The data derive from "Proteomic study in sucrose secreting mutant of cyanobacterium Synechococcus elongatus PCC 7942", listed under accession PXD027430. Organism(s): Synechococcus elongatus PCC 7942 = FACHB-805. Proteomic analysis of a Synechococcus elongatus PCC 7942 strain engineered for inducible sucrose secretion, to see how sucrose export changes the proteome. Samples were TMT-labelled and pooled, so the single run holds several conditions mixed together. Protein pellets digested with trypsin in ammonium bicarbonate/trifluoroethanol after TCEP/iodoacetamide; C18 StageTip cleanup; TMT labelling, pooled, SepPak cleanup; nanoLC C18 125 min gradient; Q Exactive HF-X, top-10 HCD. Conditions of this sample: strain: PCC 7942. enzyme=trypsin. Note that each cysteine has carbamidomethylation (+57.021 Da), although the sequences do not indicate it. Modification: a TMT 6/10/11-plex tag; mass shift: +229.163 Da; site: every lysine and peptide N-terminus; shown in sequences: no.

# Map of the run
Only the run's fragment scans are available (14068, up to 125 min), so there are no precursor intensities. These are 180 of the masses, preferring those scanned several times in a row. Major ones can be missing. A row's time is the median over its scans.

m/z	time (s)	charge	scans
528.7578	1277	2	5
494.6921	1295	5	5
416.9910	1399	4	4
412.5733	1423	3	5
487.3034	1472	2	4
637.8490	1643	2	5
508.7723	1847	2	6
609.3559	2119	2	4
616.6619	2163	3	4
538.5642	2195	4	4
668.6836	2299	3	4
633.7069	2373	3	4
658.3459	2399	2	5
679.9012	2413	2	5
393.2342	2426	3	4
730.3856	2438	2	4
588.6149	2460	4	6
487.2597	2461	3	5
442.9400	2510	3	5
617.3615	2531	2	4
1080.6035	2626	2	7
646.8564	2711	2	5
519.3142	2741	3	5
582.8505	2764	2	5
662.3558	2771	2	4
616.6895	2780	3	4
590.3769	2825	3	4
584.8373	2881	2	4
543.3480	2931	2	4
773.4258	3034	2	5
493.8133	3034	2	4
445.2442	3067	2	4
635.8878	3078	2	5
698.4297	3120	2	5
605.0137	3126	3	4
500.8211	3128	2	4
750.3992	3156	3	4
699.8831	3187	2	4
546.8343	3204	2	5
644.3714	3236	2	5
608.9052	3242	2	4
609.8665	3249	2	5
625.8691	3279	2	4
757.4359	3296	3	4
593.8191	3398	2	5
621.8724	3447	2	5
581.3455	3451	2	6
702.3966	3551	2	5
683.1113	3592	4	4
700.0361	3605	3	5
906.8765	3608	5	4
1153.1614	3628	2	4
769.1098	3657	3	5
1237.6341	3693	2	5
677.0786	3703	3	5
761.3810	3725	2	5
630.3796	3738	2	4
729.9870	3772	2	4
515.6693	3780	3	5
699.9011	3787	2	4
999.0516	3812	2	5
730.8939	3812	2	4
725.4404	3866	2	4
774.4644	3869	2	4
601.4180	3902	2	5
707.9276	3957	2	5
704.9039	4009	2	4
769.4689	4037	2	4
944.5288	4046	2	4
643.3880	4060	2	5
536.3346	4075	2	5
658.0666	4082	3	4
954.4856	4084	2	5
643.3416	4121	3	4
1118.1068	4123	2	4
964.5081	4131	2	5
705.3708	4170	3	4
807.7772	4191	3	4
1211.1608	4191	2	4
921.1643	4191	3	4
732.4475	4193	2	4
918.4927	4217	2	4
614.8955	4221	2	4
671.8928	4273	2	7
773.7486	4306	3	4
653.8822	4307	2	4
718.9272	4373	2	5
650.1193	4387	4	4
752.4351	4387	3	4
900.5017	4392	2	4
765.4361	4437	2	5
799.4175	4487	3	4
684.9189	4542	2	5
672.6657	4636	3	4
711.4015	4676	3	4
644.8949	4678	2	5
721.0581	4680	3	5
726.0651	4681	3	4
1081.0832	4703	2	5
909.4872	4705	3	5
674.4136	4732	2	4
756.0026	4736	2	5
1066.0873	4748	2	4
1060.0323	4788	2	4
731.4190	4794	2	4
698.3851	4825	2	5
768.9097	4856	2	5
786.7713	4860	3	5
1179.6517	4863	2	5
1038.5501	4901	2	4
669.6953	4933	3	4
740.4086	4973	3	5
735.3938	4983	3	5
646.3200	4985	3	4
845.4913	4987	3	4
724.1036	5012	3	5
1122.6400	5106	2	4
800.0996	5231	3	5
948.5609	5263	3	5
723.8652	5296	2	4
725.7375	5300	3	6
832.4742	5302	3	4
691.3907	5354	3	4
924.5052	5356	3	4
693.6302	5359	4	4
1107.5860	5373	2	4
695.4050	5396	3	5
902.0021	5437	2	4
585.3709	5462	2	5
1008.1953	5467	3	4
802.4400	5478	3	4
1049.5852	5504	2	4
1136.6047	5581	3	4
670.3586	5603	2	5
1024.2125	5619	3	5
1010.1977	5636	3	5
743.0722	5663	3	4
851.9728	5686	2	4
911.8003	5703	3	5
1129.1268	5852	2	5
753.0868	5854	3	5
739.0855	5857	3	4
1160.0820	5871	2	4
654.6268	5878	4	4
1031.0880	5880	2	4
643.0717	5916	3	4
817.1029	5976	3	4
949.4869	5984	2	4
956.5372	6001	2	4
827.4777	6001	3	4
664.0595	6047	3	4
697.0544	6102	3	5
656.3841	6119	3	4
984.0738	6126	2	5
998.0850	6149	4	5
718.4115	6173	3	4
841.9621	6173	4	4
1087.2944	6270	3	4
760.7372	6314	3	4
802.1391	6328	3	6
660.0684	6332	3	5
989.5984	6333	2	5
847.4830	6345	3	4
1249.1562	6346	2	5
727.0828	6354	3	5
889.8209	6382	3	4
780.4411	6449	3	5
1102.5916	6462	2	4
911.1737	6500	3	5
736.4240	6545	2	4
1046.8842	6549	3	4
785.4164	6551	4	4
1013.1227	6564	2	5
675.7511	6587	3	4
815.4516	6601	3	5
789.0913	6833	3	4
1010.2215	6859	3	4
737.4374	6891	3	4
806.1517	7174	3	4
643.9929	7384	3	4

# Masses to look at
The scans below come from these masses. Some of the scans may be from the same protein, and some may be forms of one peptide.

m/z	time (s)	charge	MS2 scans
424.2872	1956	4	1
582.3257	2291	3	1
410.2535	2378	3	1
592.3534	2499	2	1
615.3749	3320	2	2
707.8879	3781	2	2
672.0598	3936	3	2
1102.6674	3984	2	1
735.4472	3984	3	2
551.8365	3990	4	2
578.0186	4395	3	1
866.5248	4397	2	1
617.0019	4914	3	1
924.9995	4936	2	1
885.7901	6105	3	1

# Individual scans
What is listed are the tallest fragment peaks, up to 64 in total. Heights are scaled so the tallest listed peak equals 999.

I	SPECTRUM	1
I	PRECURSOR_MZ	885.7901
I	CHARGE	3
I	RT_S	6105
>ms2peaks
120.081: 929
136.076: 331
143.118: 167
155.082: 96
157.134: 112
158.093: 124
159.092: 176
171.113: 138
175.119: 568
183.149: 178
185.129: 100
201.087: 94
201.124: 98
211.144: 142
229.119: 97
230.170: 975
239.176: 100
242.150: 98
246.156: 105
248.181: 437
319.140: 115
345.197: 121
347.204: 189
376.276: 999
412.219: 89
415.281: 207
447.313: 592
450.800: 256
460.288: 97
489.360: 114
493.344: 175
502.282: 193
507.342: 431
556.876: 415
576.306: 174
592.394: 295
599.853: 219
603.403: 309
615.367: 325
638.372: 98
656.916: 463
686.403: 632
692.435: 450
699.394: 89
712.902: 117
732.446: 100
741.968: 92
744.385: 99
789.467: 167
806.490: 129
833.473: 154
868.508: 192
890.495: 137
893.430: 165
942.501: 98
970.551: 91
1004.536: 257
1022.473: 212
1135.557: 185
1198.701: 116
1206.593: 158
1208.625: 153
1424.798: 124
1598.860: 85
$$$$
What each peak is: y1 175.119, y2 246.156, y3 347.204, y4 460.288, y7 893.430, y8 1022.473, y9 1135.557, y10 1206.593, b3 502.282, b4 615.367, b5 686.403, b6 833.473, b7 890.495, b8 1004.536, b10 1208.625, y1-NH3 158.093, FGN internal 319.140, Imm-F 120.081, Imm-W 159.092, tag ion 230.170
Ranked matches:
1) GNTLAFGNFGLQALECSWITAR | firm
From: Large ribosomal subunit protein uL16 (rplP, Q31L14)

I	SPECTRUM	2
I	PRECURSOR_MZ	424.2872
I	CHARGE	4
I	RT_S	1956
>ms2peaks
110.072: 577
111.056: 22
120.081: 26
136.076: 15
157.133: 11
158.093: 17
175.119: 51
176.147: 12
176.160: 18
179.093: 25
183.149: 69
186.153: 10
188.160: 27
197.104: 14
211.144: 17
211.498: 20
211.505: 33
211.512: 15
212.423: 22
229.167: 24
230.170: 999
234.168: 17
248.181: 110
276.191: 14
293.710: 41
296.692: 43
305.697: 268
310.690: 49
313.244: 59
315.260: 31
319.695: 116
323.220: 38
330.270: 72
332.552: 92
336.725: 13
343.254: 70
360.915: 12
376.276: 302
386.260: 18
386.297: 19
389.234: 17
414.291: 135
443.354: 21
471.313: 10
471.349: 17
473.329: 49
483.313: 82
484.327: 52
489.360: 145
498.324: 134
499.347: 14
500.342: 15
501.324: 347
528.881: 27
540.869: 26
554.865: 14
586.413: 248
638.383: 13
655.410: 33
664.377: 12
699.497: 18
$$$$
What each peak is: y1 376.276, y2 489.360, y3 586.413, y3++ 293.710, y4 699.497, y5++ 528.881, b1 343.254, b2 414.291, b3 501.324, b4 638.383, b4++ 319.695, b5++ 498.324, b5+++ 332.552, b6++ 554.865, y2-H2O 471.349, b3-H2O 483.313, b4-H2O++ 310.690, a1 315.260, a2 386.297, a3 473.329, LP-CO internal 183.149, LP internal 211.144, Imm-H 110.072, tag ion 230.170
Ranked matches:
1) LASHKLPIK | firm
From: Large ribosomal subunit protein uL16 (rplP, Q31L14)

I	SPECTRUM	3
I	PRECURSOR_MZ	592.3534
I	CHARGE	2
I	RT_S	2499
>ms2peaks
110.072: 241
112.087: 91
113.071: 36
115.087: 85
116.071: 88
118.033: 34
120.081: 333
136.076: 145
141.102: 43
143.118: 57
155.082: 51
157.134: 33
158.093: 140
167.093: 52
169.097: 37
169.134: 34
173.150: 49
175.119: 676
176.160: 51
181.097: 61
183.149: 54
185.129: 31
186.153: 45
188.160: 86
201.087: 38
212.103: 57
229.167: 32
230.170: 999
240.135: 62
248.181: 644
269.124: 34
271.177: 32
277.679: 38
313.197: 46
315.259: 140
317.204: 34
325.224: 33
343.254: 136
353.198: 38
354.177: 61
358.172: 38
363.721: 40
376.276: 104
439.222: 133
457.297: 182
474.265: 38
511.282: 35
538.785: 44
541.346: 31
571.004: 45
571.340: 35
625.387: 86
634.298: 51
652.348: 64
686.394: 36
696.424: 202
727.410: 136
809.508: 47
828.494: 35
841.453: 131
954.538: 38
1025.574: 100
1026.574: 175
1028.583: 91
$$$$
What each peak is: y1 175.119, y7 727.410, y8 841.453, b1 343.254, b2 457.297, b4 625.387, b5 696.424, b6 809.508, y1-NH3 158.093, y3-NH3 358.172, a1 315.259, PAA internal 240.135, NPAA internal 354.177, Imm-R-NH3 112.087, tag ion 230.170
Ranked matches:
1) INPAAIAER | firm
From: Proton-translocating NADH-quinone oxidoreductase, chain L (Synpcc7942_1977, Q31LR2)

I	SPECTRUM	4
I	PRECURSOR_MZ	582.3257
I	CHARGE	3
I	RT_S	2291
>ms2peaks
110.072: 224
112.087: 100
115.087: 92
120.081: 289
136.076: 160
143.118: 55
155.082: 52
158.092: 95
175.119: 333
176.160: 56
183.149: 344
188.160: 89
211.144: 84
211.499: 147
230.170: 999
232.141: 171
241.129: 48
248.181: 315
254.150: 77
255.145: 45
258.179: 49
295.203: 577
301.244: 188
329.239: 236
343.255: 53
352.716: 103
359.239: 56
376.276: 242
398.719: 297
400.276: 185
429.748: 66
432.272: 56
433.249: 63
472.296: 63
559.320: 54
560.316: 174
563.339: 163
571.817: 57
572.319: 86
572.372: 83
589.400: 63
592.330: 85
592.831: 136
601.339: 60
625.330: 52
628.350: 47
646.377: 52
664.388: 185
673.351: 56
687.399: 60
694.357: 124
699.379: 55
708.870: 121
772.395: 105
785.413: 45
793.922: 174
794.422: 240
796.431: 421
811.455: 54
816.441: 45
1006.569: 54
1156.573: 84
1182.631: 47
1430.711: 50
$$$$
What each peak is: y1 376.276, y3 589.400, y3++ 295.203, y4++ 352.716, y8 1182.631, y9++ 673.351, y10++ 708.870, b1 329.239, b2 400.276, b3 563.339, b4 664.388, b5 811.455, b8 1156.573, y2-NH3++ 258.179, y3-NH3 572.372, y4-NH3 687.399, y5-NH3 816.441, b4-H2O 646.377, a1 301.244, Imm-R-NH3 112.087, Imm-F 120.081, Imm-Y 136.076, tag ion 230.170
Ranked matches:
1) VAYTFTEDGRK | firm
From: Large ribosomal subunit protein uL24 (rplX, Q31L18)

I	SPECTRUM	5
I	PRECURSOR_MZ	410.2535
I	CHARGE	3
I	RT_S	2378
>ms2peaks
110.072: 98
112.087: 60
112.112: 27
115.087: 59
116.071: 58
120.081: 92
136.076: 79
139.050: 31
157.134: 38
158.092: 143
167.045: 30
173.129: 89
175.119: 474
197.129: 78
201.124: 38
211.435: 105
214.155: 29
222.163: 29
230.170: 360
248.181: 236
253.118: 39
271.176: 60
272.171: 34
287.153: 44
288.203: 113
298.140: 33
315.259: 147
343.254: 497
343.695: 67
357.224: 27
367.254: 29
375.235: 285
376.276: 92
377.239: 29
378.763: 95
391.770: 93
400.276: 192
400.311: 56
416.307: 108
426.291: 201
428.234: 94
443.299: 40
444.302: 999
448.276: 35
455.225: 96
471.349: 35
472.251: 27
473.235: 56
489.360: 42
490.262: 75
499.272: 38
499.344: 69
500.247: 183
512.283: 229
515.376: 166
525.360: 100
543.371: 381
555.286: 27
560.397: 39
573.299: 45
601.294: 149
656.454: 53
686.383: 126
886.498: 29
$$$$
What each peak is: y1 175.119, y2 288.203, y3 444.302, y7 886.498, b1 343.254, b2 400.276, y1-NH3 158.092, y2-NH3 271.176, y3-H2O 426.291, a1 315.259, Imm-R-NH3 112.087, tag ion 230.170
Ranked matches:
1) IGDRNRIR | tentative
From: Acyl-[acyl-carrier-protein]--UDP-N-acetylglucosamine O-acyltransferase (Synpcc7942_0931, Q31PQ8), if the peptide is right

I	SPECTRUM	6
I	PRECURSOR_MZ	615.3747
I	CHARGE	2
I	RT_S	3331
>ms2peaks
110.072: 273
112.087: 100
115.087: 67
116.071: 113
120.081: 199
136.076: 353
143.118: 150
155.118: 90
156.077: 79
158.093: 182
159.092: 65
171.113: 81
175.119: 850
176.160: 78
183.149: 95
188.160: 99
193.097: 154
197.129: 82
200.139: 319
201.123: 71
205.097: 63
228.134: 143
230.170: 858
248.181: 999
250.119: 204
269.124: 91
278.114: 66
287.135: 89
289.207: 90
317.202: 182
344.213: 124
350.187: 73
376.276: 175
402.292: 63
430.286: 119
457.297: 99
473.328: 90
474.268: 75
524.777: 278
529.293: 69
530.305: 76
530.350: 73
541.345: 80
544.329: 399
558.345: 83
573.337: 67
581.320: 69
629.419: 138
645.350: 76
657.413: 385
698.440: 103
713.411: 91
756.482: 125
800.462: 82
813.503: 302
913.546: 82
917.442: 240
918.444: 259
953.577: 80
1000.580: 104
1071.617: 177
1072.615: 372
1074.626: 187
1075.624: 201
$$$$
What each peak is: y1 175.119, y4 474.268, y5 573.337, y7 800.462, y8 913.546, b1 317.202, b2 430.286, b3 544.329, b4 657.413, b5 756.482, b6 813.503, y1-NH3 158.093, y2-NH3 287.135, a1 289.207, a2 402.292, a4 629.419, Imm-R-NH3 112.087, tag ion 230.170
Ranked matches:
1) SLNLVGLER | firm
From: Acyl-[acyl-carrier-protein]--UDP-N-acetylglucosamine O-acyltransferase (Synpcc7942_0931, Q31PQ8)

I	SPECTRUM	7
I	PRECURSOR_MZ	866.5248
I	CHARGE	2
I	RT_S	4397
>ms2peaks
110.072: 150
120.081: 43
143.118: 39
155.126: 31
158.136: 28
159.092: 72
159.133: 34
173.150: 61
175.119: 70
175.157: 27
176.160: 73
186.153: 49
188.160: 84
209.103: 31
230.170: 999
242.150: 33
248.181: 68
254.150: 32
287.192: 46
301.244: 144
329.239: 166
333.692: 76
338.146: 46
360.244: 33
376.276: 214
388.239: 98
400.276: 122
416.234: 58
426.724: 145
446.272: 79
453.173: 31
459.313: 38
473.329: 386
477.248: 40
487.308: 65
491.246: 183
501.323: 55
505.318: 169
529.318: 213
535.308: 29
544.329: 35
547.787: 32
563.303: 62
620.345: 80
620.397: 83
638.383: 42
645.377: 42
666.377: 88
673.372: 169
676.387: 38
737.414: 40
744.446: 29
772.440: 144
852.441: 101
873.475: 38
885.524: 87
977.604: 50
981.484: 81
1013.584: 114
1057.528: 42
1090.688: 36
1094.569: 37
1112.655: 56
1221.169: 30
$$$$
What each peak is: y1 376.276, y2 473.329, y3 620.397, b1 287.192, b2 388.239, b3 487.308, b4 544.329, b5 673.372, b6 772.440, b7 885.524, b8 1013.584, b9 1112.655, a2 360.244, a3 459.313, a5 645.377, a6 744.446, Imm-F 120.081, tag ion 230.170
Ranked matches:
1) GTVGEVLQVFPK | firm
From: Large ribosomal subunit protein uL24 (rplX, Q31L18)
Further peaks fit a co-eluting peptide: VAEHADEIWNLLKDEK [z=3] - b2 400.276, y2 505.318, b3 529.318, y3 620.345, b4 666.377, b5 737.414, b6 852.441, y4 977.604, b7 981.484, y5 1090.688, b8 1094.569

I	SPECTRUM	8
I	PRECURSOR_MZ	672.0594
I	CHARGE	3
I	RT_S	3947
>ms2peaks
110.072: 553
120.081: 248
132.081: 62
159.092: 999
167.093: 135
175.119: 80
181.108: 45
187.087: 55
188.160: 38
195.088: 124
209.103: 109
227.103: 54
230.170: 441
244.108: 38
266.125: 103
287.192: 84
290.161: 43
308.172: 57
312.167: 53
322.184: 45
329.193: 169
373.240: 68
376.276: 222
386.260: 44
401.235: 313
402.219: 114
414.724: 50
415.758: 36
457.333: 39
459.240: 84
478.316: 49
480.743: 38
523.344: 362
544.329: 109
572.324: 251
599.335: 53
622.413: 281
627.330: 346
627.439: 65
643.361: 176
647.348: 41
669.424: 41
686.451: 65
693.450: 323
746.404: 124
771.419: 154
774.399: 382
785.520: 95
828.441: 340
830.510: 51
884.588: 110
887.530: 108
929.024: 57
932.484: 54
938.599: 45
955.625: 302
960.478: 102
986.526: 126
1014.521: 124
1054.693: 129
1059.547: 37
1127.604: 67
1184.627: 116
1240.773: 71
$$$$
What each peak is: y1 175.119, y3 329.193, y4 686.451, y5 785.520, y6 884.588, y7 955.625, y7++ 478.316, y8 1054.693, y9 1240.773, b1 287.192, b2 401.235, b4 627.330, b5 774.399, b6 960.478, b7 1059.547, y3-NH3 312.167, y4-NH3 669.424, y7-NH3 938.599, a2 373.240, a4 599.335, a5 746.404, a6 932.484, PE internal 227.103, VK internal 457.333, AVVK internal 627.439, Imm-F 120.081, Imm-W 159.092, tag ion 230.170
Ranked matches:
1) GNPEFWVAVVKPGR | firm
From: Large ribosomal subunit protein uL16 (rplP, Q31L14)
Further peaks fit a co-eluting peptide: GDGIAQGWLGHAVFK [z=3] - y1 376.276, b2 402.219, b3 459.240, y2 523.344, b4 572.324, y3 622.413, b5 643.361, y4 693.450, b6 771.419, b7 828.441, y5 830.510, y6 887.530, b8 1014.521, b9 1127.604, b10 1184.627

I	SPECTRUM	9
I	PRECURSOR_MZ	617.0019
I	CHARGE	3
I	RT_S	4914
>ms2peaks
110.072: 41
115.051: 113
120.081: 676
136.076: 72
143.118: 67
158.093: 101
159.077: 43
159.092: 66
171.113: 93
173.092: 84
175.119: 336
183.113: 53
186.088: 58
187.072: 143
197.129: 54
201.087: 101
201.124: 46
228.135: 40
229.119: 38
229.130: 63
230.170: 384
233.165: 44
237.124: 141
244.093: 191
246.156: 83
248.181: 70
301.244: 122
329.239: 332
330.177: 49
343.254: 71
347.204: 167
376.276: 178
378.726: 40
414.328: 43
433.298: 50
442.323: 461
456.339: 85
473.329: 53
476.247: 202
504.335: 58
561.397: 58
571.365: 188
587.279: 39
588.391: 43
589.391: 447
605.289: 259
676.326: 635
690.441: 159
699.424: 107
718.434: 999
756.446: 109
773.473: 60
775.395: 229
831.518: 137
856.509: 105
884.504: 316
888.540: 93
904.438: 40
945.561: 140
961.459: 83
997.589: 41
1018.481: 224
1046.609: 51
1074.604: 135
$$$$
What each peak is: y1 175.119, y2 246.156, y3 347.204, y4 476.247, y5 605.289, y6 676.326, y7 775.395, y8 904.438, y9 961.459, y10 1018.481, b1 329.239, b2 442.323, b3 589.391, b4 718.434, b5 831.518, b6 888.540, b7 945.561, b8 1074.604, y1-NH3 158.093, y2-NH3 229.130, y3-NH3 330.177, y5-H2O 587.279, a1 301.244, a2 414.328, a3 561.397, a4 690.441, a8 1046.609, GG internal 115.051, IG-CO internal 143.118, GE-CO internal 159.077, IG internal 171.113, TA internal 173.092, GE internal 187.072, AE internal 201.087, EV-CO internal 201.124, IGG internal 228.135, EV internal 229.119, GGE internal 244.093, Imm-F 120.081, tag ion 230.170
Ranked matches:
1) VLFEIGGEVAEETAR | firm
From: Large ribosomal subunit protein uL16 (rplP, Q31L14)
Further peaks fit a co-eluting peptide: LIDQGQIFA [z=2] - y2 237.124, b2 456.339, b3 571.365, b4 699.424, b5 756.446, b6 884.504, b7 997.589

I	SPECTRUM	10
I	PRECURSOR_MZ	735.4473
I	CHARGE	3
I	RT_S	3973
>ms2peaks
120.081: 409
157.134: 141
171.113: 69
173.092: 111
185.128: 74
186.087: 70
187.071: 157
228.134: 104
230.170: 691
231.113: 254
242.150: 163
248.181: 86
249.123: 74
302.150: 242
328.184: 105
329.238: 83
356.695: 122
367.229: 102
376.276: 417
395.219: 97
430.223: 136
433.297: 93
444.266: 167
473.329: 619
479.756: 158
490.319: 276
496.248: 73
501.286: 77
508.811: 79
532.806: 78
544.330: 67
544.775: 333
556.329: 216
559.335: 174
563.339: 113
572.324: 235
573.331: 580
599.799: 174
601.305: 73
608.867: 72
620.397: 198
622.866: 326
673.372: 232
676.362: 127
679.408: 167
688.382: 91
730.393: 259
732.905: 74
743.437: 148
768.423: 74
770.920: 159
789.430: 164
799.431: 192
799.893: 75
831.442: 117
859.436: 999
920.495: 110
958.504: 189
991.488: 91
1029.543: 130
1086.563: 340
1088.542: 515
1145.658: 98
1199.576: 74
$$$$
Against scan 7, this peptide measures about 472.29 Da heavier. Shared peaks include scan 7's y1, y2 and y3. Shifted by that mass: scan 7's b5 to 1145.658 (b7 here).
What each peak is: y1 376.276, y2 473.329, y3 620.397, b6++ 508.811, b7 1145.658, b7++ 573.331, b8++ 622.866, b9++ 679.408, b10++ 743.437, Imm-F 120.081, tag ion 230.170
Ranked matches:
1) DKGTVGEVLQVFPK | firm
From: Large ribosomal subunit protein uL24 (rplX, Q31L18)

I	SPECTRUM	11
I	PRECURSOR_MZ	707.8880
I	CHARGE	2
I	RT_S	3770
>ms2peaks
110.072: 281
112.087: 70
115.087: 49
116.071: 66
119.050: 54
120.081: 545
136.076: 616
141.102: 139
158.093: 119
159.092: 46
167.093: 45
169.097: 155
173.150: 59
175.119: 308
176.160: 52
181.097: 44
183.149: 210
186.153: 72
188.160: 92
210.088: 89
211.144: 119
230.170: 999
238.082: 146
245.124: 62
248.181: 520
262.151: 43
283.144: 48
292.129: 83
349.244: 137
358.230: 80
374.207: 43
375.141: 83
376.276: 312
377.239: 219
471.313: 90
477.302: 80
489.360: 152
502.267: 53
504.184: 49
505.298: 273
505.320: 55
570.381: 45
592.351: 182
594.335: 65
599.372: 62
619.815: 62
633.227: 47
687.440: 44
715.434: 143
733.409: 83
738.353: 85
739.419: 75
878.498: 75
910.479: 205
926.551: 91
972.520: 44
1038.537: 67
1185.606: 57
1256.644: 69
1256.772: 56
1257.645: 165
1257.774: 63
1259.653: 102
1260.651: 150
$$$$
What each peak is: y1 175.119, y2 262.151, y7 910.479, y8 1038.537, b1 377.239, b2 505.298, b4 715.434, b5 878.498, y1-NH3 158.093, y2-NH3 245.124, a1 349.244, a2 477.302, a4 687.440, PLY internal 374.207, QPLY internal 502.267, Imm-R-NH3 112.087, Imm-F 120.081, Imm-Y 136.076, tag ion 230.170
Ranked matches:
1) FQPLYQFSR | firm
From: Proton-translocating NADH-quinone oxidoreductase, chain L (Synpcc7942_1977, Q31LR2)

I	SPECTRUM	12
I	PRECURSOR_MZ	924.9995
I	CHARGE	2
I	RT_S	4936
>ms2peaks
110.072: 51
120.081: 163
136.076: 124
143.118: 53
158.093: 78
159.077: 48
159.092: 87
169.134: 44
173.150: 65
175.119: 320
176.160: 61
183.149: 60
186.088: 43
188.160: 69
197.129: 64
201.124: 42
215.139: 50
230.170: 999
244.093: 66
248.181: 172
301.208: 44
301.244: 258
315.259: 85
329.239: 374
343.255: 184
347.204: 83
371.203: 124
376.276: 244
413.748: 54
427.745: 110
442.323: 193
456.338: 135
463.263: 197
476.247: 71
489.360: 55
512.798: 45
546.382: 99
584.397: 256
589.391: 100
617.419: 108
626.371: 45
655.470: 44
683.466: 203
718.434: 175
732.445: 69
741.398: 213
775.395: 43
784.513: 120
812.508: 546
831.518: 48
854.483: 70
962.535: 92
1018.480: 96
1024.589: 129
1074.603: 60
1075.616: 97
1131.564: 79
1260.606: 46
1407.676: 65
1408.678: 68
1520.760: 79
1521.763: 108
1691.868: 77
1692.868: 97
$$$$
Same neutral mass as scan 9, in a different charge state and at about the same time. Recurring here: scan 9's b4, b5, b8, y1, y3, y4, y7 and y10.
What each peak is: y1 175.119, y3 347.204, y4 476.247, y7 775.395, y10 1018.480, y11 1131.564, y12 1260.606, y13 1407.676, y14 1520.760, b1 329.239, b2 442.323, b3 589.391, b4 718.434, b5 831.518, b8 1074.603, y1-NH3 158.093, a1 301.244, GGE internal 244.093, Imm-F 120.081, tag ion 230.170, y13 isotope 1408.678, y14 isotope 1521.763
Ranked matches:
1) VLFEIGGEVAEETAR | firm
From: Large ribosomal subunit protein uL16 (rplP, Q31L14)

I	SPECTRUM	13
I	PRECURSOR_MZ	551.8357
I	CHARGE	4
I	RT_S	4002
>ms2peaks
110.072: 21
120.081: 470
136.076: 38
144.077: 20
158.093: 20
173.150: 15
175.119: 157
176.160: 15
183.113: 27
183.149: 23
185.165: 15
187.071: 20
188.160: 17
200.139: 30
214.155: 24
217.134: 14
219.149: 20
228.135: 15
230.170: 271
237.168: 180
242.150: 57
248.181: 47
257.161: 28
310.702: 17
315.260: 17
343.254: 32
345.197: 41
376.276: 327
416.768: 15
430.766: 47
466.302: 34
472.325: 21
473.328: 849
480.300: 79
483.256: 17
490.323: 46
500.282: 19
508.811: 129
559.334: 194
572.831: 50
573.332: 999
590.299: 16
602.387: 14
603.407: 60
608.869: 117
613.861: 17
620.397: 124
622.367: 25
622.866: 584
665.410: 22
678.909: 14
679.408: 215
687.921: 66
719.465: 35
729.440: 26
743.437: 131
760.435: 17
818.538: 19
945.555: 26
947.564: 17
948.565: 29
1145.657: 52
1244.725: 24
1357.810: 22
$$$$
Same neutral mass as scan 10, in a different charge state and at about the same time. Recurring here: that scan's b7, b7++, b8++, b9++, b10++, y1, y2 and y3.
What each peak is: y1 376.276, y2 473.328, y2++ 237.168, y3 620.397, y3++ 310.702, y4 719.465, b1 345.197, b4++ 430.766, b5++ 480.300, b6++ 508.811, b7 1145.657, b7++ 573.332, b8 1244.725, b8++ 622.866, b9 1357.810, b9++ 679.408, b10++ 743.437, y3-H2O 602.387, b8-H2O++ 613.861, GE internal 187.071, QV-CO internal 200.139, LQ-CO internal 214.155, QV internal 228.135, LQ internal 242.150, Imm-F 120.081, tag ion 230.170
Ranked matches:
1) DKGTVGEVLQVFPK | firm
From: Large ribosomal subunit protein uL24 (rplX, Q31L18)

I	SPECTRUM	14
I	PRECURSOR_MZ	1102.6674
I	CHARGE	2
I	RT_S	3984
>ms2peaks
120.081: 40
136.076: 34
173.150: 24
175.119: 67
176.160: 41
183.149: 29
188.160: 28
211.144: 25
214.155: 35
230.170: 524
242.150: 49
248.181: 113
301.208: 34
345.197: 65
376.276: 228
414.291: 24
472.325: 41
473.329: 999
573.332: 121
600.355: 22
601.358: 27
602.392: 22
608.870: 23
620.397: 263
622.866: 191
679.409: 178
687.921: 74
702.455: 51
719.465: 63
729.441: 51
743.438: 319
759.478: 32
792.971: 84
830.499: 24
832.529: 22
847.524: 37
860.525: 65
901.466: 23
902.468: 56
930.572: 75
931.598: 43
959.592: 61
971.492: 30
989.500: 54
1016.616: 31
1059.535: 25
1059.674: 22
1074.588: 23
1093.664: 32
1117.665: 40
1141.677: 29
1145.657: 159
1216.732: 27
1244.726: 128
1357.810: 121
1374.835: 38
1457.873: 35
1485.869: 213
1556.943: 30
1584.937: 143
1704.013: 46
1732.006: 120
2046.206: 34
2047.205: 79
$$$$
Same neutral mass as scan 10, at another charge and at about the same time. Recurring here: that scan's b7, b7++, b8++, b9++, b10++, y1, y2 and y3.
What each peak is: y1 376.276, y2 473.329, y3 620.397, y4 719.465, y5 847.524, y7 1059.674, y13++ 930.572, b1 345.197, b2 702.455, b3 759.478, b4 860.525, b5 959.592, b6 1016.616, b7 1145.657, b7++ 573.332, b8 1244.726, b8++ 622.866, b9 1357.810, b9++ 679.409, b10 1485.869, b10++ 743.438, b11 1584.937, b11++ 792.971, b12 1732.006, y5-NH3 830.499, a4 832.529, a5 931.598, a7 1117.665, a8 1216.732, a10 1457.873, a11 1556.943, a12 1704.013, prec-H2O++ 1093.664, LQ-CO internal 214.155, LQ internal 242.150, Imm-F 120.081, tag ion 230.170
Ranked matches:
1) DKGTVGEVLQVFPK | firm
From: Large ribosomal subunit protein uL24 (rplX, Q31L18)

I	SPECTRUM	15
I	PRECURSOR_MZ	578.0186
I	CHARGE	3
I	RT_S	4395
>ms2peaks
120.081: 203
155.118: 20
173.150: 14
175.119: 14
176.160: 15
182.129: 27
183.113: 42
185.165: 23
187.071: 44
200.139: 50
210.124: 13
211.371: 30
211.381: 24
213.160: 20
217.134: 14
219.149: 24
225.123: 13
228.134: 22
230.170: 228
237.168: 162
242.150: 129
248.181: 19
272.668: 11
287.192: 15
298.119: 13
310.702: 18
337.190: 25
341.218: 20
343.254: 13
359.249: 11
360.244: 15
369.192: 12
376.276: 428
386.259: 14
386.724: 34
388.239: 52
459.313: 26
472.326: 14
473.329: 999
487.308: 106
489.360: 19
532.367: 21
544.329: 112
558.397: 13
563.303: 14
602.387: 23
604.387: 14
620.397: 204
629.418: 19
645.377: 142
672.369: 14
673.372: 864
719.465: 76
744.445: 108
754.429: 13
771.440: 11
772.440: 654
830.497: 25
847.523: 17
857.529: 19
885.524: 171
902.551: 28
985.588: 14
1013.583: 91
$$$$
The same neutral mass as scan 7, at another charge and at about the same time. The peaks in common include that scan's b4, b5, b6, b7, b8, y1, y2 and y3.
What each peak is: y1 376.276, y2 473.329, y2++ 237.168, y3 620.397, y3++ 310.702, y4 719.465, y5 847.523, b1 287.192, b2 388.239, b3 487.308, b4 544.329, b5 673.372, b6 772.440, b7 885.524, b8 1013.583, y1-NH3 359.249, y3-H2O 602.387, y5-NH3 830.497, b6-H2O 754.429, a2 360.244, a3 459.313, a5 645.377, a6 744.445, a7 857.529, a8 985.588, VL-CO internal 185.165, GE internal 187.071, QV-CO internal 200.139, VL internal 213.160, QV internal 228.134, LQ internal 242.150, VLQ internal 341.218, Imm-F 120.081, tag ion 230.170
Ranked matches:
1) GTVGEVLQVFPK | firm
From: Large ribosomal subunit protein uL24 (rplX, Q31L18)

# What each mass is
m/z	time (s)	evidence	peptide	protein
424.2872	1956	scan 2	LASHKLPIK	rplP
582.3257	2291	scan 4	VAYTFTEDGRK	rplX
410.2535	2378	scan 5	IGDRNRIR (only a guess)	Acyl-[acyl-carrier-protein]--UDP-N-acetylglucosamine O-acyltransferase (Q31PQ8), if the peptide is right
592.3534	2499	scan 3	INPAAIAER	Proton-translocating NADH-quinone oxidoreductase, chain L (Q31LR2)
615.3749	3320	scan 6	SLNLVGLER	Acyl-[acyl-carrier-protein]--UDP-N-acetylglucosamine O-acyltransferase (Q31PQ8)
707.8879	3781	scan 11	FQPLYQFSR	Proton-translocating NADH-quinone oxidoreductase, chain L (Q31LR2)
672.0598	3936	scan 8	GNPEFWVAVVKPGR	rplP
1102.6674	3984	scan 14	DKGTVGEVLQVFPK	rplX
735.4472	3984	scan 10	DKGTVGEVLQVFPK	rplX
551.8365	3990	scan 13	DKGTVGEVLQVFPK	rplX
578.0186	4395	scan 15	GTVGEVLQVFPK	rplX
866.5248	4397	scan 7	GTVGEVLQVFPK	rplX
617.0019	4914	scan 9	VLFEIGGEVAEETAR	rplP
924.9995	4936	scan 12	VLFEIGGEVAEETAR	rplP
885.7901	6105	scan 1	GNTLAFGNFGLQALECSWITAR	rplP

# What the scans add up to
- Scans 1, 2, 8, 9 and 12: 4 peptides of Large ribosomal subunit protein uL16 (rplP, Q31L14). These scans cover residues 24-45, 88-116 and 121-129 of its 142 residues.
- Scans 3 and 11: 2 peptides of Proton-translocating NADH-quinone oxidoreductase, chain L (Synpcc7942_1977, Q31LR2). These scans cover residues 569-586 of its 665 residues.
- Scans 4, 7, 10, 13, 14 and 15: 3 peptides of Large ribosomal subunit protein uL24 (rplX, Q31L18). These scans cover residues 26-39 and 91-101 of its 113 residues.